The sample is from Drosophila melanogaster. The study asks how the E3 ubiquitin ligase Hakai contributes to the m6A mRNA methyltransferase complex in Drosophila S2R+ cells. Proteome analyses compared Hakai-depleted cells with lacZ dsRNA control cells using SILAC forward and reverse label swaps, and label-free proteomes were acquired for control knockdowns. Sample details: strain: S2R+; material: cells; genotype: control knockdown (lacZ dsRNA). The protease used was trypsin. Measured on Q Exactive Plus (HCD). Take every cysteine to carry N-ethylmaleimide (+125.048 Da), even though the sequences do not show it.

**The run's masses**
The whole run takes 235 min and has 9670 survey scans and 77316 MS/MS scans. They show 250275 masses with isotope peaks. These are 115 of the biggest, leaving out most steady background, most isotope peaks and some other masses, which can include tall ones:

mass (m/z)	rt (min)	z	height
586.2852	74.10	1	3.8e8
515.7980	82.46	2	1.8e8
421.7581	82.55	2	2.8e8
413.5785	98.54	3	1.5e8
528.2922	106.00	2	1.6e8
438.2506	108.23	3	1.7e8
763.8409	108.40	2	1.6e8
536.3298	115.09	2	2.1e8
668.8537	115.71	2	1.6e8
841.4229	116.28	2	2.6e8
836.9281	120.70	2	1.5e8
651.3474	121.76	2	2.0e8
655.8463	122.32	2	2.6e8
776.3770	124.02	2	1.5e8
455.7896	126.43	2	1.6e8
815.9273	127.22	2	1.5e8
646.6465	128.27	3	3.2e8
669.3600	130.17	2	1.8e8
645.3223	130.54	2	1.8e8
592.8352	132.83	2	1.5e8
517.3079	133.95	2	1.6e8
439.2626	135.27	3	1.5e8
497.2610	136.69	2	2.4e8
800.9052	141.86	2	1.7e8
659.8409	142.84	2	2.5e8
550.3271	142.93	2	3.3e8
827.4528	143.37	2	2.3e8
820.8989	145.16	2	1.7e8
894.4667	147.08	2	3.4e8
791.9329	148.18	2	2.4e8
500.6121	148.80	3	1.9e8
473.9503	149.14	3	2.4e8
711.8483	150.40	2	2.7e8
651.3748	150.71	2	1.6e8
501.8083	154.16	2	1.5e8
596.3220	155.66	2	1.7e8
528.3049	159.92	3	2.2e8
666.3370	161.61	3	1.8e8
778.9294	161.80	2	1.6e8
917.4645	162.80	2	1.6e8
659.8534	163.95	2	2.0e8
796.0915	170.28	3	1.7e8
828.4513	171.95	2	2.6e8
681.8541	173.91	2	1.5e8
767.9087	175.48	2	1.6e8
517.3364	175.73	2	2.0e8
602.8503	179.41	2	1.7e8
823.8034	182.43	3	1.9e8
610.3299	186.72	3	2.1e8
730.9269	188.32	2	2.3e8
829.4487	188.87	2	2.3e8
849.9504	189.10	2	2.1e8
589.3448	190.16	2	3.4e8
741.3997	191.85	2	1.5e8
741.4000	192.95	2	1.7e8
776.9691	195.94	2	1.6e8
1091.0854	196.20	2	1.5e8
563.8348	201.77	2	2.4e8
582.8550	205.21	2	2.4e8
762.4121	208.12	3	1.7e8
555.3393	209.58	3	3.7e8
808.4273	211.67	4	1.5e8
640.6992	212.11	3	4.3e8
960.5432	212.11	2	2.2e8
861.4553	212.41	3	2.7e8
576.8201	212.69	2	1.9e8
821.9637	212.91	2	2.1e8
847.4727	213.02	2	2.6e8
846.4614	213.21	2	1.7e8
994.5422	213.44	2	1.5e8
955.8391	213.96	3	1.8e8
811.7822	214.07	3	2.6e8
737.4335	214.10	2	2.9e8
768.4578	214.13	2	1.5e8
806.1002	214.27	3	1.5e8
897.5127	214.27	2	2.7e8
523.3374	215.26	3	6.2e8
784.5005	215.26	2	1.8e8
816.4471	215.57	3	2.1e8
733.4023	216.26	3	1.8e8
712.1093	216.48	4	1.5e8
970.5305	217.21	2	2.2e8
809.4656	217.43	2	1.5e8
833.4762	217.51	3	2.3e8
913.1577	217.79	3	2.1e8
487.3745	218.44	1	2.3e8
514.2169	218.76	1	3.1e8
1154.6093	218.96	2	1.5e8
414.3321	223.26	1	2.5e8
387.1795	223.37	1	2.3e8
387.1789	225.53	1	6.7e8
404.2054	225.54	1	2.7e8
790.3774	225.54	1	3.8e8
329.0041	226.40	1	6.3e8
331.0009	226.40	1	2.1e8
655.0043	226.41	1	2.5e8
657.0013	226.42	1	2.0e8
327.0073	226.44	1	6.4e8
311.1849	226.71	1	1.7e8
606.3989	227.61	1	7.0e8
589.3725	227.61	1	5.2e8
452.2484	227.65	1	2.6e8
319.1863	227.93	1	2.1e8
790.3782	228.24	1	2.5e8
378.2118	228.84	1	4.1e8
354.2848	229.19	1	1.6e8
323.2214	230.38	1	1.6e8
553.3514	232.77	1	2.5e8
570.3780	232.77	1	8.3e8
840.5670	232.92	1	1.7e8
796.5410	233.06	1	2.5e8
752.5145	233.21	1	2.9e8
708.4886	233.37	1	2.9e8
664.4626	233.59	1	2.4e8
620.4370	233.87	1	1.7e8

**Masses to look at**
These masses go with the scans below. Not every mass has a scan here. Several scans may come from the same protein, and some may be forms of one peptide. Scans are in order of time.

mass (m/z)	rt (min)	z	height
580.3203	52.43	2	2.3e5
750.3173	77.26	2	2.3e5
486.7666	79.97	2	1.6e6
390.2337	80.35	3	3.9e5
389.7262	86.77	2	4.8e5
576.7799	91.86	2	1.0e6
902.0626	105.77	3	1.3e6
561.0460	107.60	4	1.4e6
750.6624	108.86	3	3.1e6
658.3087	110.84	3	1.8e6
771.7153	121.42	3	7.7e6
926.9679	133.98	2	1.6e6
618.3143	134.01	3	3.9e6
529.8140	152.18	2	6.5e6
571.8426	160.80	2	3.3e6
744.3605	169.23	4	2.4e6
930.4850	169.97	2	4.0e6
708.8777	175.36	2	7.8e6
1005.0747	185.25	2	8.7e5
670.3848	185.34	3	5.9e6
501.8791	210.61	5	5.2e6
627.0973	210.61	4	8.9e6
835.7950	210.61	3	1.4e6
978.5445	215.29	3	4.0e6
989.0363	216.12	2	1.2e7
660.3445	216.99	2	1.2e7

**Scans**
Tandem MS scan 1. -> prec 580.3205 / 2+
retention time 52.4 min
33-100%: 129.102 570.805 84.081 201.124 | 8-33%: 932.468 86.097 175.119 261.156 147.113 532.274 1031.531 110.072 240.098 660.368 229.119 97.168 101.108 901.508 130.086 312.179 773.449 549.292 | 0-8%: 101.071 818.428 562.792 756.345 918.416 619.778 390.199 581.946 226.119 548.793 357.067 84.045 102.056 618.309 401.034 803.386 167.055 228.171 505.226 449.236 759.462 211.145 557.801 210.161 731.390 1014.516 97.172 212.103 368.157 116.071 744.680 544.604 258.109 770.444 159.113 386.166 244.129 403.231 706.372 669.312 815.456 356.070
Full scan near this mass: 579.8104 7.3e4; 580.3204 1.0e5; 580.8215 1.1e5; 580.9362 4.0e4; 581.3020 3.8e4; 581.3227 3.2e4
Peak annotations: 84.045 imm E-H2O; 84.081 imm K-NH3; 86.097 imm L/I; 101.108 a1; 102.056 imm E; 129.102 y1-H2O; 130.086 y1-NH3; 147.113 y1; 210.161 b2-H2O; 211.145 b2-NH3; 228.171 b2; 244.129 y2-NH3; 261.156 y2; 390.199 y3; 505.226 y4; 618.309 y5; 731.390 y6; 770.444 b7; 818.428 y7; 932.468 y8; 1014.516 y9-NH3; 1031.531 y9
Likeliest peptide: KVNSLLDENK
How sure: very strong
Protein: Trafficking kinesin-binding protein milt (milt, Q960V3)

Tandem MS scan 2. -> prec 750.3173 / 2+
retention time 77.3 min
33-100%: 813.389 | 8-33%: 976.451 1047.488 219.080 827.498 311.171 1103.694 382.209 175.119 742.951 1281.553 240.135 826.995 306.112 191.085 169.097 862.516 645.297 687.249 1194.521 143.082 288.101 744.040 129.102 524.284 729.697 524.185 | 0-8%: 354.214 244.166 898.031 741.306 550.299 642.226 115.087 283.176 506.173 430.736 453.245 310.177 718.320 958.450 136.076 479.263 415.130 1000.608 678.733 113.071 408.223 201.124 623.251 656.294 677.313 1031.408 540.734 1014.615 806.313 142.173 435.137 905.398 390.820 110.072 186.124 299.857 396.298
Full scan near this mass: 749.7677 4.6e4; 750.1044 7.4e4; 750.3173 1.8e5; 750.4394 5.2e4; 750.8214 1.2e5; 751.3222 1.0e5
Peak annotations: 136.076 imm Y; 169.097 int PA; 175.119 y1; 191.085 a2; 219.080 b2; 288.101 b3-H2O; 306.112 b3; 435.137 b4-H2O; 506.173 b5-H2O; 524.185 b5; 623.251 b6-CH4SO; 645.297 y5; 687.249 b6; 718.320 p-CH4SO++; 741.306 p-H2O++; 813.389 y7; 958.450 y8-H2O; 976.451 y8; 1047.488 y9; 1194.521 y10; 1281.553 y11
Likeliest peptide: M[+15.9949]ASM[+15.9949]AYPAGSYYR
How sure: very strong
Protein: Trafficking kinesin-binding protein milt (milt, Q960V3)

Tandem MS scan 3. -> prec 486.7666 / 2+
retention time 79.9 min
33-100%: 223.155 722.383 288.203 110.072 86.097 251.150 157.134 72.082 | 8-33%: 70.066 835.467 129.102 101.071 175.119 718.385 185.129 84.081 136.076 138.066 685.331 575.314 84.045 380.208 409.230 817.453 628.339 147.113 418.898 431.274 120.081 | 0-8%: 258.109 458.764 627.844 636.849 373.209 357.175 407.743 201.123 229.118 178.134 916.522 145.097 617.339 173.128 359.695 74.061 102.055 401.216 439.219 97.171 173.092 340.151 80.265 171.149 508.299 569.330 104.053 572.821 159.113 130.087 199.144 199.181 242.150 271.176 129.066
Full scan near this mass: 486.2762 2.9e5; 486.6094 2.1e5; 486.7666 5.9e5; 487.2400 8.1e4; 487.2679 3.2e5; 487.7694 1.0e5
Peak annotations: 74.061 imm T; 86.097 imm L/I; 110.072 imm H; 120.081 imm F; 145.097 int AT-CO; 173.092 int AT; 175.119 y1; 201.123 int DL-CO; 223.155 a2; 229.118 int DL; 251.150 b2; 271.176 y2-NH3; 288.203 y2; 380.208 b3-H2O; 409.230 y7-H2O++; 575.314 y5; 685.331 b6; 722.383 y6; 817.453 y7-H2O; 835.467 y7
Likeliest peptide: HIFATDLR
How sure: very strong
Protein: Transcription-associated protein 1 (Nipped-A, Q8I8U7)
Likely interfering peptide: ALQEVVVTADQRK (3+, m/z 486.28): 147.113 y1; 185.129 b2; 431.274 y3; 617.339 y5; 718.385 y6; 916.522 y8

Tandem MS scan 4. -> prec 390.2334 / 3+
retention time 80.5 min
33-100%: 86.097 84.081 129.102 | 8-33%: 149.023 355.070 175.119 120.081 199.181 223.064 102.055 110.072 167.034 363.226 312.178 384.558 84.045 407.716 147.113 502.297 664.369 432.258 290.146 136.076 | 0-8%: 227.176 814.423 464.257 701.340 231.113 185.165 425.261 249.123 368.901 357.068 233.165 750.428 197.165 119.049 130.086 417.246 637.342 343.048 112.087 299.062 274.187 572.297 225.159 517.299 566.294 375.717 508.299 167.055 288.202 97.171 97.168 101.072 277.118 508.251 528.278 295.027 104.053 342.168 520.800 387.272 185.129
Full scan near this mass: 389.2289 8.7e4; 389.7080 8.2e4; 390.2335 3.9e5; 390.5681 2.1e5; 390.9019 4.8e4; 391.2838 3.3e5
Peak annotations: 84.045 imm E-H2O; 84.081 imm K-NH3; 86.097 imm L/I; 102.055 imm E; 104.053 imm M; 110.072 imm H; 112.087 imm R-NH3; 175.119 y1; 225.159 b2-NH3; 312.178 y2; 342.168 y5-H2O++; 368.901 p-CH4SO+++; 375.717 y6-CH4SO++; 384.558 p-NH3+++; 407.716 y6++; 425.261 y3; 432.258 y7-CH4SO++; 464.257 y7++; 508.299 y4-CH4SO; 520.800 y8++; 572.297 y4; 637.342 y5-CH4SO; 701.340 y5; 750.428 y6-CH4SO; 814.423 y6
Likeliest peptide: KLILEM[+15.9949]IHR
How sure: very strong
Protein: Transcription-associated protein 1 (Nipped-A, Q8I8U7)

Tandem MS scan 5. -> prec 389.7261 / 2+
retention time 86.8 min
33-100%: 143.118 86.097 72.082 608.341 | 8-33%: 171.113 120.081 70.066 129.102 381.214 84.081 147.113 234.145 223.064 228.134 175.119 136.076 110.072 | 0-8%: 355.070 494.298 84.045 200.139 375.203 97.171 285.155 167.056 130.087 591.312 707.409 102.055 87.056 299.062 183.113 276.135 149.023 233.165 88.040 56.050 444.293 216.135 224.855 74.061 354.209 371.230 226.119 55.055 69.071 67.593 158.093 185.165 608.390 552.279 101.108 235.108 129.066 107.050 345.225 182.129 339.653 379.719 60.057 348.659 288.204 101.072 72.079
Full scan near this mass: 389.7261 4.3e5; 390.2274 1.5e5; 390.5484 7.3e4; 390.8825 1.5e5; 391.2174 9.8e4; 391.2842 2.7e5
Peak annotations: 72.082 imm V; 84.081 imm K-NH3; 86.097 imm L/I; 87.056 imm N; 101.108 imm K; 120.081 imm F; 129.102 y1-H2O; 130.087 y1-NH3; 143.118 a2; 147.113 y1; 171.113 b2; 200.139 int NL-CO; 216.135 y2-H2O; 228.134 int NL; 234.145 y2; 235.108 int FS; 285.155 b3; 354.209 y6++; 375.203 int NLF; 381.214 y3; 494.298 y4; 591.312 y5-NH3; 608.341 y5; 707.409 y6
Likeliest peptide: AVNLFSK
How sure: very strong
Protein: Transcription-associated protein 1 (Nipped-A, Q8I8U7)

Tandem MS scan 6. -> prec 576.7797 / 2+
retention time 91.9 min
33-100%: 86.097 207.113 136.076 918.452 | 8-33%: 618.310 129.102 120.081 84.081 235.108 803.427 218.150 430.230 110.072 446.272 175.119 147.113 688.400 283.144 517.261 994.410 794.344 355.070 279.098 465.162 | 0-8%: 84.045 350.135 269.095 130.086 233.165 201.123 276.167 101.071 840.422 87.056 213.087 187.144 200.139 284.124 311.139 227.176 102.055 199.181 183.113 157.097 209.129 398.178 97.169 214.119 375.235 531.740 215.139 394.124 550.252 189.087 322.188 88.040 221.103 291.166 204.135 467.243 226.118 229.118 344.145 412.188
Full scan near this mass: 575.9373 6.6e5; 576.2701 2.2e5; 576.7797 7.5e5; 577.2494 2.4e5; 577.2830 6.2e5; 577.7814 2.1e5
Peak annotations: 84.045 imm E-H2O; 86.097 imm L/I; 88.040 imm D; 102.055 imm E; 136.076 imm Y; 175.119 y1; 183.113 int VT-H2O; 201.123 int VT; 207.113 a2; 229.118 int DI; 235.108 b2; 276.167 y2; 279.098 int YD; 344.145 int DDI; 350.135 b3; 375.235 y3; 394.124 int YDD; 446.272 y4; 465.162 b4; 688.400 y6; 803.427 y7; 918.452 y8
Likeliest peptide: AYDDIEAVTR
How sure: very strong
Protein: Trafficking kinesin-binding protein milt (milt, Q960V3)

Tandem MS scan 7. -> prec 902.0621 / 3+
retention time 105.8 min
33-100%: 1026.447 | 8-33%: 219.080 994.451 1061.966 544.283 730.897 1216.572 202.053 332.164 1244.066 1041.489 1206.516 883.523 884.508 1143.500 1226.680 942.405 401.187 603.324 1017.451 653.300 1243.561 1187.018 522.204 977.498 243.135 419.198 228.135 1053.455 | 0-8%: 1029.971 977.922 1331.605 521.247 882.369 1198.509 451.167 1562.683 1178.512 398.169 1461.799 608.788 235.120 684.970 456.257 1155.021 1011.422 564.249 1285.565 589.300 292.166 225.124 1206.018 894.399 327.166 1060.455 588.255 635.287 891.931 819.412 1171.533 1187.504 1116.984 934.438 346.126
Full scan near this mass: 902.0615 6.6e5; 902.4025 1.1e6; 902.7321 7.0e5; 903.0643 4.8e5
Peak annotations: 219.080 b2; 327.166 int PAGT; 332.164 b3; 401.187 b4-H2O; 419.198 b4; 521.247 y10++; 564.249 b5-H2O; 589.300 b6-CH4SO; 603.324 y6; 635.287 b6-H2O; 653.300 b6; 942.405 y17++; 977.498 y10-CH4SO; 977.922 y18++; 994.451 y19-CH4SO++; 1017.451 y19-H2O++; 1026.447 y19++; 1029.971 y20-CH4SO++; 1041.489 y10; 1053.455 y20-NH3++; 1061.966 y20++; 1143.500 y21++; 1155.021 y22-CH4SO++; 1178.512 y22-NH3++; 1187.018 y22++; 1243.561 y23++; 1244.066 y23++ isotope; 1285.565 y12; 1562.683 y14
Likeliest peptide: AM[+15.9949]LSYAPAGTYNYDEPM[+15.9949]GHGTGNVR
How sure: strong
Protein: Trafficking kinesin-binding protein milt (milt, Q960V3)

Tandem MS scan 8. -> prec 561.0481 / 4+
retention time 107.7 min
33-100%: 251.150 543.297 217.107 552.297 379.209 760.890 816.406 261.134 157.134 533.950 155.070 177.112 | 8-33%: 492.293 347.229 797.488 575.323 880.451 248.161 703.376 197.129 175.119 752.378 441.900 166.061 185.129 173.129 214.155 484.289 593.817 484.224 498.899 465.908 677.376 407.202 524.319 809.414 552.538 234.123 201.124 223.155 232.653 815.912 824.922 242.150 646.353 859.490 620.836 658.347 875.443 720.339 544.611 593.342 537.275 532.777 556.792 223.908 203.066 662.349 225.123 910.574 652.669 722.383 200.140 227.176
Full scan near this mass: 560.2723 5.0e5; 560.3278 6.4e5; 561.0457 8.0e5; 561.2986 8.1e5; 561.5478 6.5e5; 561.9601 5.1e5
Peak annotations: 223.155 a2; 248.161 y2; 251.150 b2; 347.229 y3; 379.209 b3; 484.289 y4; 492.293 b4; 524.319 y9++; 532.777 y18++++; 556.792 p-NH3++++; 593.342 b5; 646.353 y11++; 703.376 y12++; 752.378 y13-NH3++; 760.890 y13++; 797.488 y7; 815.912 y14-H2O++; 816.406 y14-NH3++; 824.922 y14++; 875.443 y15++; 910.574 y8
Likeliest peptide: LHQLTQDNDEHLSLLHVTK
How sure: very strong
Protein: Trafficking kinesin-binding protein milt (milt, Q960V3)

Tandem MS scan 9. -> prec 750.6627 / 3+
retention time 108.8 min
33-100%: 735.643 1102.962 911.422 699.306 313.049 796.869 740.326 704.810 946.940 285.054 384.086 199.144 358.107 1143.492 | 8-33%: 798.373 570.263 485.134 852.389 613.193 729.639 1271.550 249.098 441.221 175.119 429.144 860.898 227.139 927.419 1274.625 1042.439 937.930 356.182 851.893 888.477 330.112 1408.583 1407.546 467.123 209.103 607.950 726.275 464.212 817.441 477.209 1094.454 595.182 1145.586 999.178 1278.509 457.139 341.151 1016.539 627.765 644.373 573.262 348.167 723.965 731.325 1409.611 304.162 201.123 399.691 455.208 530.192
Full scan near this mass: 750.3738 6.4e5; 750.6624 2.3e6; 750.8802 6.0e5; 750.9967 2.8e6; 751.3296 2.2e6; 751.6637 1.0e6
Peak annotations: 175.119 y1; 209.103 int AH; 304.162 y2; 330.112 a2; 341.151 y5-H2O++; 358.107 b2; 399.691 y6++; 429.144 b3; 441.221 y3; 455.208 y7-H2O++; 464.212 y7++; 530.192 b4; 570.263 y4; 607.950 y15+++; 627.765 y10-NH3++; 699.306 y5; 704.810 y11++; 731.325 y12-H2O++; 740.326 y12++; 796.869 y13++; 798.373 y6; 851.893 y14-H2O++; 852.389 y14-NH3++; 860.898 y14++; 911.422 y15++; 927.419 y7; 937.930 y16-H2O++; 946.940 y16++; 1042.439 y8; 1143.492 y9; 1271.550 y10
Likeliest peptide: CEATQLAHQTDEVEEHER
How sure: very strong
Protein: Trafficking kinesin-binding protein milt (milt, Q960V3)

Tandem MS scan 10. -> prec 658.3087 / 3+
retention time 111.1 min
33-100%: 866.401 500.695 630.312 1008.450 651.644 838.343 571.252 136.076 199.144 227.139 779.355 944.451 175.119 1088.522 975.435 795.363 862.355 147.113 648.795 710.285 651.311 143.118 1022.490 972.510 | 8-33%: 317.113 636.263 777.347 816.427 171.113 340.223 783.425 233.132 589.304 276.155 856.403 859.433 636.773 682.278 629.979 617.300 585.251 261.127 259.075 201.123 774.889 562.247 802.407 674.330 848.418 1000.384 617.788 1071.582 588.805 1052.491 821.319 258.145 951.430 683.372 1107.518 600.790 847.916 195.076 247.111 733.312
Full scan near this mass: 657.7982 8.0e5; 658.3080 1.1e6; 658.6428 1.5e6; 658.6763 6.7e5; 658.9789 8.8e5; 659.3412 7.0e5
Peak annotations: 147.113 y1; 674.330 b13-NH3++; 682.278 b6; 710.285 y5; 777.347 b7-H2O; 795.363 b7; 821.319 y6-NH3; 838.343 y6; 866.401 b8; 944.451 y8-CH4SO; 951.430 y7; 1008.450 y8; 1022.490 b10; 1107.518 y9
Likeliest peptide: NVHDESLAVGIQTM[+15.9949]SCK
How sure: very strong
Protein: Transcription-associated protein 1 (Nipped-A, Q8I8U7)

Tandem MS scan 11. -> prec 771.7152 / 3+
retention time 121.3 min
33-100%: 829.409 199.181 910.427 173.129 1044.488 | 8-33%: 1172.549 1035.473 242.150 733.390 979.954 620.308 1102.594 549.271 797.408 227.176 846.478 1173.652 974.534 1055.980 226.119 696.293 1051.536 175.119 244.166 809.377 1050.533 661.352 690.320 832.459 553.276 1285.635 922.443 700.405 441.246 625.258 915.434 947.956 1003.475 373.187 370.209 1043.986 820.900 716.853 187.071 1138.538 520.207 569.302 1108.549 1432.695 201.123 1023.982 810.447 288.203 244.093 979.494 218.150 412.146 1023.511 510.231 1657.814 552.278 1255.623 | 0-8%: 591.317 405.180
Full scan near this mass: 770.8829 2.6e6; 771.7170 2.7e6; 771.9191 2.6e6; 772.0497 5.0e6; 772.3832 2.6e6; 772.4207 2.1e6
Peak annotations: 175.119 y1; 199.181 a2; 227.176 b2; 288.203 y2; 373.187 int PQF; 716.853 y11++; 797.408 y13-CH4SO++; 820.900 y13-NH3++; 829.409 y13++; 922.443 y15++; 947.956 y16-CH4SO++; 979.954 y16++; 1035.473 y17-NH3++; 1043.986 y17++; 1044.488 y8; 1108.549 y9-CH4SO; 1172.549 y9; 1285.635 y10; 1432.695 y11; 1657.814 y13
Likeliest peptide: ILQDGEPQFIQENTM[+15.9949]QHIR
How sure: very strong
Protein: Transcription-associated protein 1 (Nipped-A, Q8I8U7)
Likely interfering peptide: AGIQAQQLLASM[+15.9949]APK (2+, m/z 771.92): 242.150 b3; 244.166 y2; 370.209 b4; 441.246 b5; 549.271 y5; 569.302 b6; 620.308 y6; 733.390 y7; 810.447 b8; 846.478 y8; 974.534 y9; 1102.594 y10

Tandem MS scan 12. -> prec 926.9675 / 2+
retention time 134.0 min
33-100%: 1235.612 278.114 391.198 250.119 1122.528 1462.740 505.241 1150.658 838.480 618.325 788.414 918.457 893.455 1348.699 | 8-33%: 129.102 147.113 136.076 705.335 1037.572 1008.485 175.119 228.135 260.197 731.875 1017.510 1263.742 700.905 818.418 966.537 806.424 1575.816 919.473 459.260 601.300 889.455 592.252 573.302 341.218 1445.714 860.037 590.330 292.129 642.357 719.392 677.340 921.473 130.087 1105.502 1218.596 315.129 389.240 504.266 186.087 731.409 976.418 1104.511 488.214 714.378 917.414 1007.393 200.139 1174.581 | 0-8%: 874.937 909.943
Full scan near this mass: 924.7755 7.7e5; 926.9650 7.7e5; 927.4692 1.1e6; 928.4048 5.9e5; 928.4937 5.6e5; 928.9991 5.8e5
Peak annotations: 129.102 y1-H2O; 130.087 y1-NH3; 136.076 imm Y; 147.113 y1; 200.139 int LN-CO; 228.135 int LN; 250.119 a2; 260.197 y2; 278.114 b2; 341.218 int LNI; 389.240 y3; 391.198 b3; 488.214 b4-NH3; 504.266 y4; 505.241 b4; 590.330 a5; 601.300 b5-NH3; 618.325 b5; 714.378 b6-NH3; 719.392 y6; 731.409 b6; 731.875 y13++; 788.414 y14++; 806.424 y7; 893.455 y8; 918.457 p-NH3++; 1008.485 y9; 1104.511 y10-H2O; 1105.502 y10-NH3; 1122.528 y10; 1218.596 y11-NH3; 1235.612 y11; 1348.699 y12; 1445.714 y13-NH3; 1462.740 y13; 1575.816 y14
Likeliest peptide: NYLNILNDSSSKDELK
How sure: very strong
Protein: Transcription-associated protein 1 (Nipped-A, Q8I8U7)

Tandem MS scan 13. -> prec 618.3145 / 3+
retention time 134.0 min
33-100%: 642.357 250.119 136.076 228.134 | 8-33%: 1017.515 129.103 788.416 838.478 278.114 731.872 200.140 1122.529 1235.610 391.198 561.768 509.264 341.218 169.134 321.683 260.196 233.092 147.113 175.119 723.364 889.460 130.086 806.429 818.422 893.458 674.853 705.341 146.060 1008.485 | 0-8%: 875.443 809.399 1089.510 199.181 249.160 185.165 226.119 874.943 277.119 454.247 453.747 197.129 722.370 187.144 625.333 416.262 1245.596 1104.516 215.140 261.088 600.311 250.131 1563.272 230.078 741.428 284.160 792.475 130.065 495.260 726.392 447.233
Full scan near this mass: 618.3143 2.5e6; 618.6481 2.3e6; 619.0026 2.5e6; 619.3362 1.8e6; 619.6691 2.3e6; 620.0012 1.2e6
The same neutral mass as scan 12, at another charge and at about the same time. Shared peaks include that scan's y2, y7, y8, y9, y10, y11, y13++ and y14++.
Peak annotations: 129.103 y1-H2O; 130.086 y1-NH3; 136.076 imm Y; 147.113 y1; 200.140 int LN-CO; 228.134 int LN; 230.078 int ND; 250.119 a2; 260.196 y2; 261.088 b2-NH3; 278.114 b2; 341.218 int LNI; 391.198 b3; 447.233 y8++; 561.768 y10++; 600.311 b5-H2O; 674.853 y12++; 723.364 y13-NH3++; 731.872 y13++; 788.416 y14++; 806.429 y7; 875.443 y8-H2O; 893.458 y8; 1008.485 y9; 1104.516 y10-H2O; 1122.529 y10; 1235.610 y11
Likeliest peptide: NYLNILNDSSSKDELK
How sure: very strong
Protein: Transcription-associated protein 1 (Nipped-A, Q8I8U7)
Likely interfering peptide: YQYHILAQPVPEIQR (3+, m/z 619.00): 175.119 y1; 416.262 y3; 642.357 y5; 741.428 y6; 818.422 b6; 838.478 y7; 889.460 b7; 1017.515 b8

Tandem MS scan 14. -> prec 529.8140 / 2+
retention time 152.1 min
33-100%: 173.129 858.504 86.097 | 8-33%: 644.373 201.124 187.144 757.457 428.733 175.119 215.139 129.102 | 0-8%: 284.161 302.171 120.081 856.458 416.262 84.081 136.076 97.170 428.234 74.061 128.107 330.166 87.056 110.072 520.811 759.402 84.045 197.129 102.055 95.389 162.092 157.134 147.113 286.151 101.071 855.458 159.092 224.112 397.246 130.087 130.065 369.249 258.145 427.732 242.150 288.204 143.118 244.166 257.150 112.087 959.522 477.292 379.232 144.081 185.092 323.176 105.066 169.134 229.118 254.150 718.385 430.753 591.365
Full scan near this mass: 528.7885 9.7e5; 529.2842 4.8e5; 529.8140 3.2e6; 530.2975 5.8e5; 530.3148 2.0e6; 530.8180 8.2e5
Peak annotations: 74.061 imm T; 84.045 imm Q-NH3; 86.097 imm L/I; 101.071 imm Q; 112.087 imm R-NH3; 173.129 a2; 175.119 y1; 187.144 int IT-CO; 197.129 int IT-H2O; 201.124 b2; 215.139 int IT; 229.118 int LD; 242.150 int LQ; 284.161 b3-H2O; 286.151 y2-NH3; 302.171 b3; 330.166 int TLD; 379.232 y6++; 397.246 b4-H2O; 416.262 y3; 477.292 y8-H2O++; 520.811 p-H2O++; 644.373 y5; 757.457 y6; 858.504 y7
Likeliest peptide: SITLDLLQR
How sure: very strong
Protein: Trafficking kinesin-binding protein milt (milt, Q960V3)

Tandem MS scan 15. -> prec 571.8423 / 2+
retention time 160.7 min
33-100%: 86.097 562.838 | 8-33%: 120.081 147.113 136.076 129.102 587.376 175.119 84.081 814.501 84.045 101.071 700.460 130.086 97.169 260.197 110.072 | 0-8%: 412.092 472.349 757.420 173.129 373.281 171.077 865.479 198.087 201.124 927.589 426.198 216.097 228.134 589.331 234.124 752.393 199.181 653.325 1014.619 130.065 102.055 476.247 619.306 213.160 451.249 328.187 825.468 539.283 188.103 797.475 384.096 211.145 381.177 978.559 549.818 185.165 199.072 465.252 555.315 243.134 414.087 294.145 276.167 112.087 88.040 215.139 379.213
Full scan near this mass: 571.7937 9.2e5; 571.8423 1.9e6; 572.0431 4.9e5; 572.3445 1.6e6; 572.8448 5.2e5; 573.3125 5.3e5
Peak annotations: 84.045 imm Q-NH3; 84.081 imm K-NH3; 86.097 imm L/I; 88.040 imm D; 101.071 a1; 129.102 y1-H2O; 130.086 y1-NH3; 147.113 y1; 173.129 int SL-CO; 185.165 int VL-CO; 188.103 a2; 198.087 b2-H2O; 199.072 b2-NH3; 201.124 int SL; 213.160 int VL; 216.097 b2; 228.134 int LN; 260.197 y2; 328.187 int IDV; 373.281 y3; 426.198 b4-NH3; 472.349 y4; 539.283 b5-NH3; 562.838 p-H2O++; 587.376 y5; 653.325 b6-H2O; 700.460 y6; 752.393 b7-H2O; 797.475 y7-NH3; 814.501 y7; 865.479 b8-H2O; 927.589 y8; 978.559 b9-H2O; 1014.619 y9
Likeliest peptide: QSLNIDVLIK
How sure: very strong
Protein: Transcription-associated protein 1 (Nipped-A, Q8I8U7)

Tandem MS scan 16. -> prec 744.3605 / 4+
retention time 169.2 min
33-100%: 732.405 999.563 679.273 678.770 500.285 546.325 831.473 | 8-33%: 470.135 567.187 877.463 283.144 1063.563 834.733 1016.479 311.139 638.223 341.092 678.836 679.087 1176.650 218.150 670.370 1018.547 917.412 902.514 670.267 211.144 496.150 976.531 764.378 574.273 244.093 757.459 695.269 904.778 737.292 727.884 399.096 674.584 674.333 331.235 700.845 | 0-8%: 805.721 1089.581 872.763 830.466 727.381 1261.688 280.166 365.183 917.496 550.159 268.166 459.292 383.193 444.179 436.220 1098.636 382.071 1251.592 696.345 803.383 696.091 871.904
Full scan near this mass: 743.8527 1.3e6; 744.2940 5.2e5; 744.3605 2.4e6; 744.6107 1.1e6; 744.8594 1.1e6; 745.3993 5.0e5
Peak annotations: 244.093 b3-H2O; 574.273 y4; 678.836 y25++++; 679.087 y25++++ isotope; 803.383 y14++; 805.721 y22+++; 834.733 y23+++; 871.904 y15++; 904.778 y25+++; 917.412 y7; 1016.479 y8; 1251.592 y23++
Likeliest peptide: SSSPLSSGSLQSLHTSSNSIVDDIHFDR picked at isotope +1
How sure: strong
Protein: Trafficking kinesin-binding protein milt (milt, Q960V3)

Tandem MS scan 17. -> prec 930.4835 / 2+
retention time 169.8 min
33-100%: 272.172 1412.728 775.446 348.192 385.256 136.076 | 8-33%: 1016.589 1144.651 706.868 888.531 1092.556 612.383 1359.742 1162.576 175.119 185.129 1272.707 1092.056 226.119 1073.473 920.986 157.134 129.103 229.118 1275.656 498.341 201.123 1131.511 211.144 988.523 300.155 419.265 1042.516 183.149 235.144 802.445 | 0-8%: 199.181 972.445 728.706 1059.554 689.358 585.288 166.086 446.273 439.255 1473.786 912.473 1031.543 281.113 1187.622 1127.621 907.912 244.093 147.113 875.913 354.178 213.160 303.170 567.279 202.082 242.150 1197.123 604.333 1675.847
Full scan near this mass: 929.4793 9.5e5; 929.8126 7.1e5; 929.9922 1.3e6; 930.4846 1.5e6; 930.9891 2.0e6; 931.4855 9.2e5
Peak annotations: 136.076 imm Y; 157.134 a2; 175.119 y1; 183.149 int LP-CO; 185.129 b2; 201.123 int LD-CO; 202.082 int SN; 211.144 int LP; 229.118 int LD; 242.150 int QI; 272.172 y2; 300.155 b3; 385.256 y3; 498.341 y4; 612.383 y5; 775.446 y6; 888.531 y7; 972.445 b9; 1016.589 y8; 1127.621 y9-NH3; 1144.651 y9; 1272.707 y10; 1359.742 y11; 1473.786 y12; 1675.847 y14
Likeliest peptide: ALDSNSQQQIYNLLPR
How sure: very strong
Protein: Transcription-associated protein 1 (Nipped-A, Q8I8U7)

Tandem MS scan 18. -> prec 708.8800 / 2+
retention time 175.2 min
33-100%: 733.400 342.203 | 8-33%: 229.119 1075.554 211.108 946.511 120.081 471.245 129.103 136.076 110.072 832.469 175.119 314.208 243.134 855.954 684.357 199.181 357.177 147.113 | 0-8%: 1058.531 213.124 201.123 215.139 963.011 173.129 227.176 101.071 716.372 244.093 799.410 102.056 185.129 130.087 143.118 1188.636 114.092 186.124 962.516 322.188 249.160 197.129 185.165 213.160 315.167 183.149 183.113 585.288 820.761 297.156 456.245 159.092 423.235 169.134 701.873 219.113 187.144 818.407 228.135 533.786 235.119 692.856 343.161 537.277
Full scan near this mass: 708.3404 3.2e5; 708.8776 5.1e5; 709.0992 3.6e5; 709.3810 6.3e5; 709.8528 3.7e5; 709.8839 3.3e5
Peak annotations: 102.056 a1; 120.081 imm F; 169.134 int VP-CO; 175.119 y1; 185.165 int VI-CO; 197.129 int VP; 201.123 a2; 211.108 b2-H2O; 213.160 int VI; 215.139 int IE-CO; 229.119 b2; 243.134 int IE; 244.093 int EN; 297.156 int VNT-H2O; 314.208 a3; 315.167 int VNT; 322.188 y2; 342.203 b3; 343.161 int ENV; 357.177 int IEN; 423.235 y3; 456.245 int VIEN; 471.245 b4; 537.277 y4; 585.288 b5; 684.357 b6; 716.372 y6-NH3; 733.400 y6; 832.469 y7; 946.511 y8; 1058.531 y9-NH3; 1075.554 y9; 1188.636 y10
Likeliest peptide: [+42.0106]-SVIENVPVNTFR
How sure: very strong
Protein: Transcription-associated protein 1 (Nipped-A, Q8I8U7)

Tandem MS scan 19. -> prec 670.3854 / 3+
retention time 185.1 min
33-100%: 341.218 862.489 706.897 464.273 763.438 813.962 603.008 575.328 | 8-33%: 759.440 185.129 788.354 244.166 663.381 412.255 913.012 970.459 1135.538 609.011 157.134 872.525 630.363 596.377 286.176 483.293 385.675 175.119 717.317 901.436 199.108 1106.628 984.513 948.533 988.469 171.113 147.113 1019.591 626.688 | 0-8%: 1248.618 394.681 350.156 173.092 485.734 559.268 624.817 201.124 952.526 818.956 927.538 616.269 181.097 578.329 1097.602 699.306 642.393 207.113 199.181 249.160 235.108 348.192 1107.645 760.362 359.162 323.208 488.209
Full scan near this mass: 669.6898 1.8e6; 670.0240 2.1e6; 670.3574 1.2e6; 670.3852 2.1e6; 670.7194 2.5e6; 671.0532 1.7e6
Peak annotations: 157.134 a2; 175.119 y1; 185.129 b2; 286.176 b3; 464.273 y8++; 575.328 y16+++; 578.329 y10++; 609.011 y17+++; 642.393 y6; 663.381 y12++; 706.897 y13++; 763.438 y14++; 813.962 y15++; 862.489 y16++; 913.012 y17++; 927.538 y8; 948.533 y18++
Likeliest peptide: LATPTLSGLLDERPGVTIR
How sure: very strong
Protein: Trafficking kinesin-binding protein milt (milt, Q960V3)
Likely interfering peptide: ERSDQTALSFIYLAAPPK (3+, m/z 669.69): 147.113 y1; 244.166 y2; 341.218 y3; 412.255 y4; 483.293 y5; 488.209 b4; 596.377 y6; 616.269 b5; 717.317 b6; 759.440 y7; 788.354 b7; 872.525 y8; 901.436 b8; 988.469 b9; 1019.591 y9; 1106.628 y10; 1135.538 b10; 1248.618 b11

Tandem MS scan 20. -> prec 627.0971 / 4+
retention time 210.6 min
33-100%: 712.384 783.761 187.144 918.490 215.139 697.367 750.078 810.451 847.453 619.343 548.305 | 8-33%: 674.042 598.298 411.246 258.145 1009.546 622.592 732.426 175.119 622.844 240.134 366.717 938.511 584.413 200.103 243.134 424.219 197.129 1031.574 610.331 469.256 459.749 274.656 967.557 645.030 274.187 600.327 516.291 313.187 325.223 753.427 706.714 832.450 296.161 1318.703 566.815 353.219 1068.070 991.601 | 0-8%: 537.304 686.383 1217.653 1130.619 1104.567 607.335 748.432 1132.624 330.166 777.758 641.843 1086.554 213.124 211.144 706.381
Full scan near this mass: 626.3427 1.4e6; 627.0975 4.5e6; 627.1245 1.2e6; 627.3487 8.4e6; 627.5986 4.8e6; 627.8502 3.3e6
Peak annotations: 175.119 y1; 187.144 int TL-CO; 197.129 int TL-H2O; 211.144 int PL; 215.139 int TL; 240.134 b3-H2O; 258.145 b3; 274.187 y2; 274.656 y4++; 330.166 int TLD; 353.219 b4-H2O; 366.717 y6++; 411.246 y3; 459.749 y8++; 516.291 y9++; 548.305 y4; 566.815 y10++; 607.335 y16+++; 610.331 y11++; 619.343 y5; 622.592 p-H2O++++; 622.844 p-NH3++++; 645.030 y17+++; 674.042 y18+++; 712.384 y19+++; 732.426 y6; 750.078 y20+++; 777.758 b22+++; 783.761 y21+++; 832.450 y15++; 847.453 y7; 918.490 y8; 1031.574 y9; 1068.070 y19++; 1132.624 y10
Likeliest peptide: GVTLDSIRPLAYSTLADLAHHVR
How sure: very strong
Protein: Transcription-associated protein 1 (Nipped-A, Q8I8U7)

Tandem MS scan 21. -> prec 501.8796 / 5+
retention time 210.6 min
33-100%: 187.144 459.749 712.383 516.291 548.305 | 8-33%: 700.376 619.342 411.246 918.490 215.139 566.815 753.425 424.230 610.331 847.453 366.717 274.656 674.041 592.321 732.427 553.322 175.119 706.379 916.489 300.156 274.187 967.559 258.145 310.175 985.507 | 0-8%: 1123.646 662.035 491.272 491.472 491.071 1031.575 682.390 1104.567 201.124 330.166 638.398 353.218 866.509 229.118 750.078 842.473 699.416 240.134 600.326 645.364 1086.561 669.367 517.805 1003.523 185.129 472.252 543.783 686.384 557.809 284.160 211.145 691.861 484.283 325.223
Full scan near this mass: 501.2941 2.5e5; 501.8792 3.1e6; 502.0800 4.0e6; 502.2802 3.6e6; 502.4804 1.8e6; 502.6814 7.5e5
The same neutral mass as scan 20, in a different charge state and at about the same time. Recurring here: scan 20's y8++, y9, y9++, y10++, y11++, y18+++, y19+++ and y20+++.
Peak annotations: 175.119 y1; 185.129 int LA; 187.144 int TL-CO; 201.124 int VT; 211.145 int PL; 215.139 int TL; 229.118 int LD; 240.134 b3-H2O; 258.145 b3; 274.187 y2; 274.656 y4++; 300.156 int LAD; 310.175 y5++; 330.166 int TLD; 353.218 b4-H2O; 366.717 y6++; 411.246 y3; 424.230 y7++; 459.749 y8++; 472.252 int DSIR; 516.291 y9++; 517.805 b10-H2O++; 548.305 y4; 553.322 b11-H2O++; 557.809 y10-H2O++; 566.815 y10++; 610.331 y11++; 619.342 y5; 674.041 y18+++; 691.861 y12++; 712.383 y19+++; 732.427 y6; 750.078 y20+++; 842.473 b8; 847.453 y7; 918.490 y8; 1031.575 y9; 1123.646 b11
Likeliest peptide: GVTLDSIRPLAYSTLADLAHHVR
How sure: very strong
Protein: Transcription-associated protein 1 (Nipped-A, Q8I8U7)

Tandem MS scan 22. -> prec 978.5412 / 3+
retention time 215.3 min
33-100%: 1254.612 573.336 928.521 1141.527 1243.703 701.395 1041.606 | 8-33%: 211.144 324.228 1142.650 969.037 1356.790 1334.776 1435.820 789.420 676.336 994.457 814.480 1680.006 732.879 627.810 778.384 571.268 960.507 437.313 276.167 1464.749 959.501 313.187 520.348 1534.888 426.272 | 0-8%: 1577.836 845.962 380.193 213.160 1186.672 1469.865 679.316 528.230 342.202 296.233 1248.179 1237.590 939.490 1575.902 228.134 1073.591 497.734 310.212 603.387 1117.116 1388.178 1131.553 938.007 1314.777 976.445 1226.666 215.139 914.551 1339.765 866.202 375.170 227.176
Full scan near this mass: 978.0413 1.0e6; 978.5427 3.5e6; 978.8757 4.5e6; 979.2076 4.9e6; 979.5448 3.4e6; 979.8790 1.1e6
Peak annotations: 211.144 int IP; 215.139 int LT; 227.176 int LI; 228.134 int IN; 276.167 y2; 324.228 int IPL; 437.313 int IPLI; 497.734 b9++; 571.268 b10++; 573.336 y5; 627.810 b11++; 676.336 b12++; 679.316 b6; 701.395 y6; 732.879 b13++; 778.384 b7; 789.420 b14++; 814.480 y7; 845.962 b15++; 928.521 y8; 938.007 b17-H2O++; 976.445 b9-H2O; 994.457 b9; 1041.606 y9; 1117.116 b20++; 1141.527 b10; 1142.650 y10; 1226.666 y11-NH3; 1237.590 b11-NH3; 1243.703 y11; 1254.612 b11; 1339.765 y12-NH3; 1356.790 y12; 1464.749 b13; 1469.865 y13; 1577.836 b14; 1680.006 y15
Likeliest peptide: NAVHQEVSEFIPLILTTINLQPTVTR
How sure: very strong
Protein: Transcription-associated protein 1 (Nipped-A, Q8I8U7)

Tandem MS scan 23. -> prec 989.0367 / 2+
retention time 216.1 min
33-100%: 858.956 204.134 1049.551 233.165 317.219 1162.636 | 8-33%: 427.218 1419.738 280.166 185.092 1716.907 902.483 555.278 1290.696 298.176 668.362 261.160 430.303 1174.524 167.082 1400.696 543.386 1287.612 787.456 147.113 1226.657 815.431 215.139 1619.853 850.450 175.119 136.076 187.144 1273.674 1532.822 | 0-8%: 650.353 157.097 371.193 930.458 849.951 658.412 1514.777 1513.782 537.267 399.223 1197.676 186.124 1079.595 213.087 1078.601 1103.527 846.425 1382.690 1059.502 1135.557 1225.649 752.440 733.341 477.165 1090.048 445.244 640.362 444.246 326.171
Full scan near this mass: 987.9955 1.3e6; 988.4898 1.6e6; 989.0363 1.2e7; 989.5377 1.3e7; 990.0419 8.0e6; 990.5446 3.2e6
Peak annotations: 147.113 y1; 157.097 int PS-CO; 167.082 int PS-H2O; 185.092 int PS; 186.124 y2-H2O; 204.134 y2; 233.165 a2; 261.160 b2; 280.166 int IPS-H2O; 298.176 int IPS; 317.219 y3; 371.193 int IEQ; 427.218 int PSIE; 430.303 y4; 445.244 b4; 543.386 y5; 555.278 int PSIEQ; 658.412 y6; 668.362 int PSIEQL; 787.456 y7; 815.431 b7; 849.951 y15-H2O++; 850.450 y15-NH3++; 858.956 y15++; 902.483 y8; 1049.551 y9; 1162.636 y10; 1273.674 y11-NH3; 1290.696 y11; 1419.738 y12; 1532.822 y13; 1619.853 y14; 1716.907 y15
Likeliest peptide: FIPSIEQLFDEDLLIGK
How sure: very strong
Protein: Transcription-associated protein 1 (Nipped-A, Q8I8U7)

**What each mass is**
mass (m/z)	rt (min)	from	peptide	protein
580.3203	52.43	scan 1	KVNSLLDENK	milt
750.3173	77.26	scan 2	M[+15.9949]ASM[+15.9949]AYPAGSYYR	milt
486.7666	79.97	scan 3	HIFATDLR	Nipped-A
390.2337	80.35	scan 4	KLILEM[+15.9949]IHR	Nipped-A
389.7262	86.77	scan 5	AVNLFSK	Nipped-A
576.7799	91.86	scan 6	AYDDIEAVTR	milt
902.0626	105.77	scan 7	AM[+15.9949]LSYAPAGTYNYDEPM[+15.9949]GHGTGNVR	milt
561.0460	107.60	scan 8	LHQLTQDNDEHLSLLHVTK	milt
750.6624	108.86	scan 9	CEATQLAHQTDEVEEHER	milt
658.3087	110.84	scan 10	NVHDESLAVGIQTM[+15.9949]SCK	Nipped-A
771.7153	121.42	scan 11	ILQDGEPQFIQENTM[+15.9949]QHIR	Nipped-A
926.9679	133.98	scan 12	NYLNILNDSSSKDELK	Nipped-A
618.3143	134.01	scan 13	NYLNILNDSSSKDELK	Nipped-A
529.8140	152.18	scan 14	SITLDLLQR	milt
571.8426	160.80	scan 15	QSLNIDVLIK	Nipped-A
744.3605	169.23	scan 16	SSSPLSSGSLQSLHTSSNSIVDDIHFDR picked at isotope +1	milt
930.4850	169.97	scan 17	ALDSNSQQQIYNLLPR	Nipped-A
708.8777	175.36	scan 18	[+42.0106]-SVIENVPVNTFR	Nipped-A
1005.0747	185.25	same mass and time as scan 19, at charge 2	LATPTLSGLLDERPGVTIR	milt
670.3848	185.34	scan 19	LATPTLSGLLDERPGVTIR	milt
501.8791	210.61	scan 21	GVTLDSIRPLAYSTLADLAHHVR	Nipped-A
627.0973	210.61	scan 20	GVTLDSIRPLAYSTLADLAHHVR	Nipped-A
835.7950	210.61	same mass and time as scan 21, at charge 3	GVTLDSIRPLAYSTLADLAHHVR	Nipped-A
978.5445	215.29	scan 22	NAVHQEVSEFIPLILTTINLQPTVTR	Nipped-A
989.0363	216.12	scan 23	FIPSIEQLFDEDLLIGK	Nipped-A
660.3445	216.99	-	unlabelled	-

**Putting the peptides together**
- Scans 1, 2, 6, 7, 8, 9, 14, 16 and 19: 9 peptides of Trafficking kinesin-binding protein milt (milt, Q960V3). These scans cover residues 147-156, 235-253, 257-274, 326-344, 512-524, 582-606, 667-685 and 916-943 of its 1122 residues.
- Scans 3, 4, 5, 10, 11, 12, 13, 15, 17, 18, 20, 21, 22 and 23: 12 peptides of Transcription-associated protein 1 (Nipped-A, Q8I8U7). These scans cover residues 2-29, 63-90, 198-213, 237-262, 331-338 and 341-414 of its 3790 residues.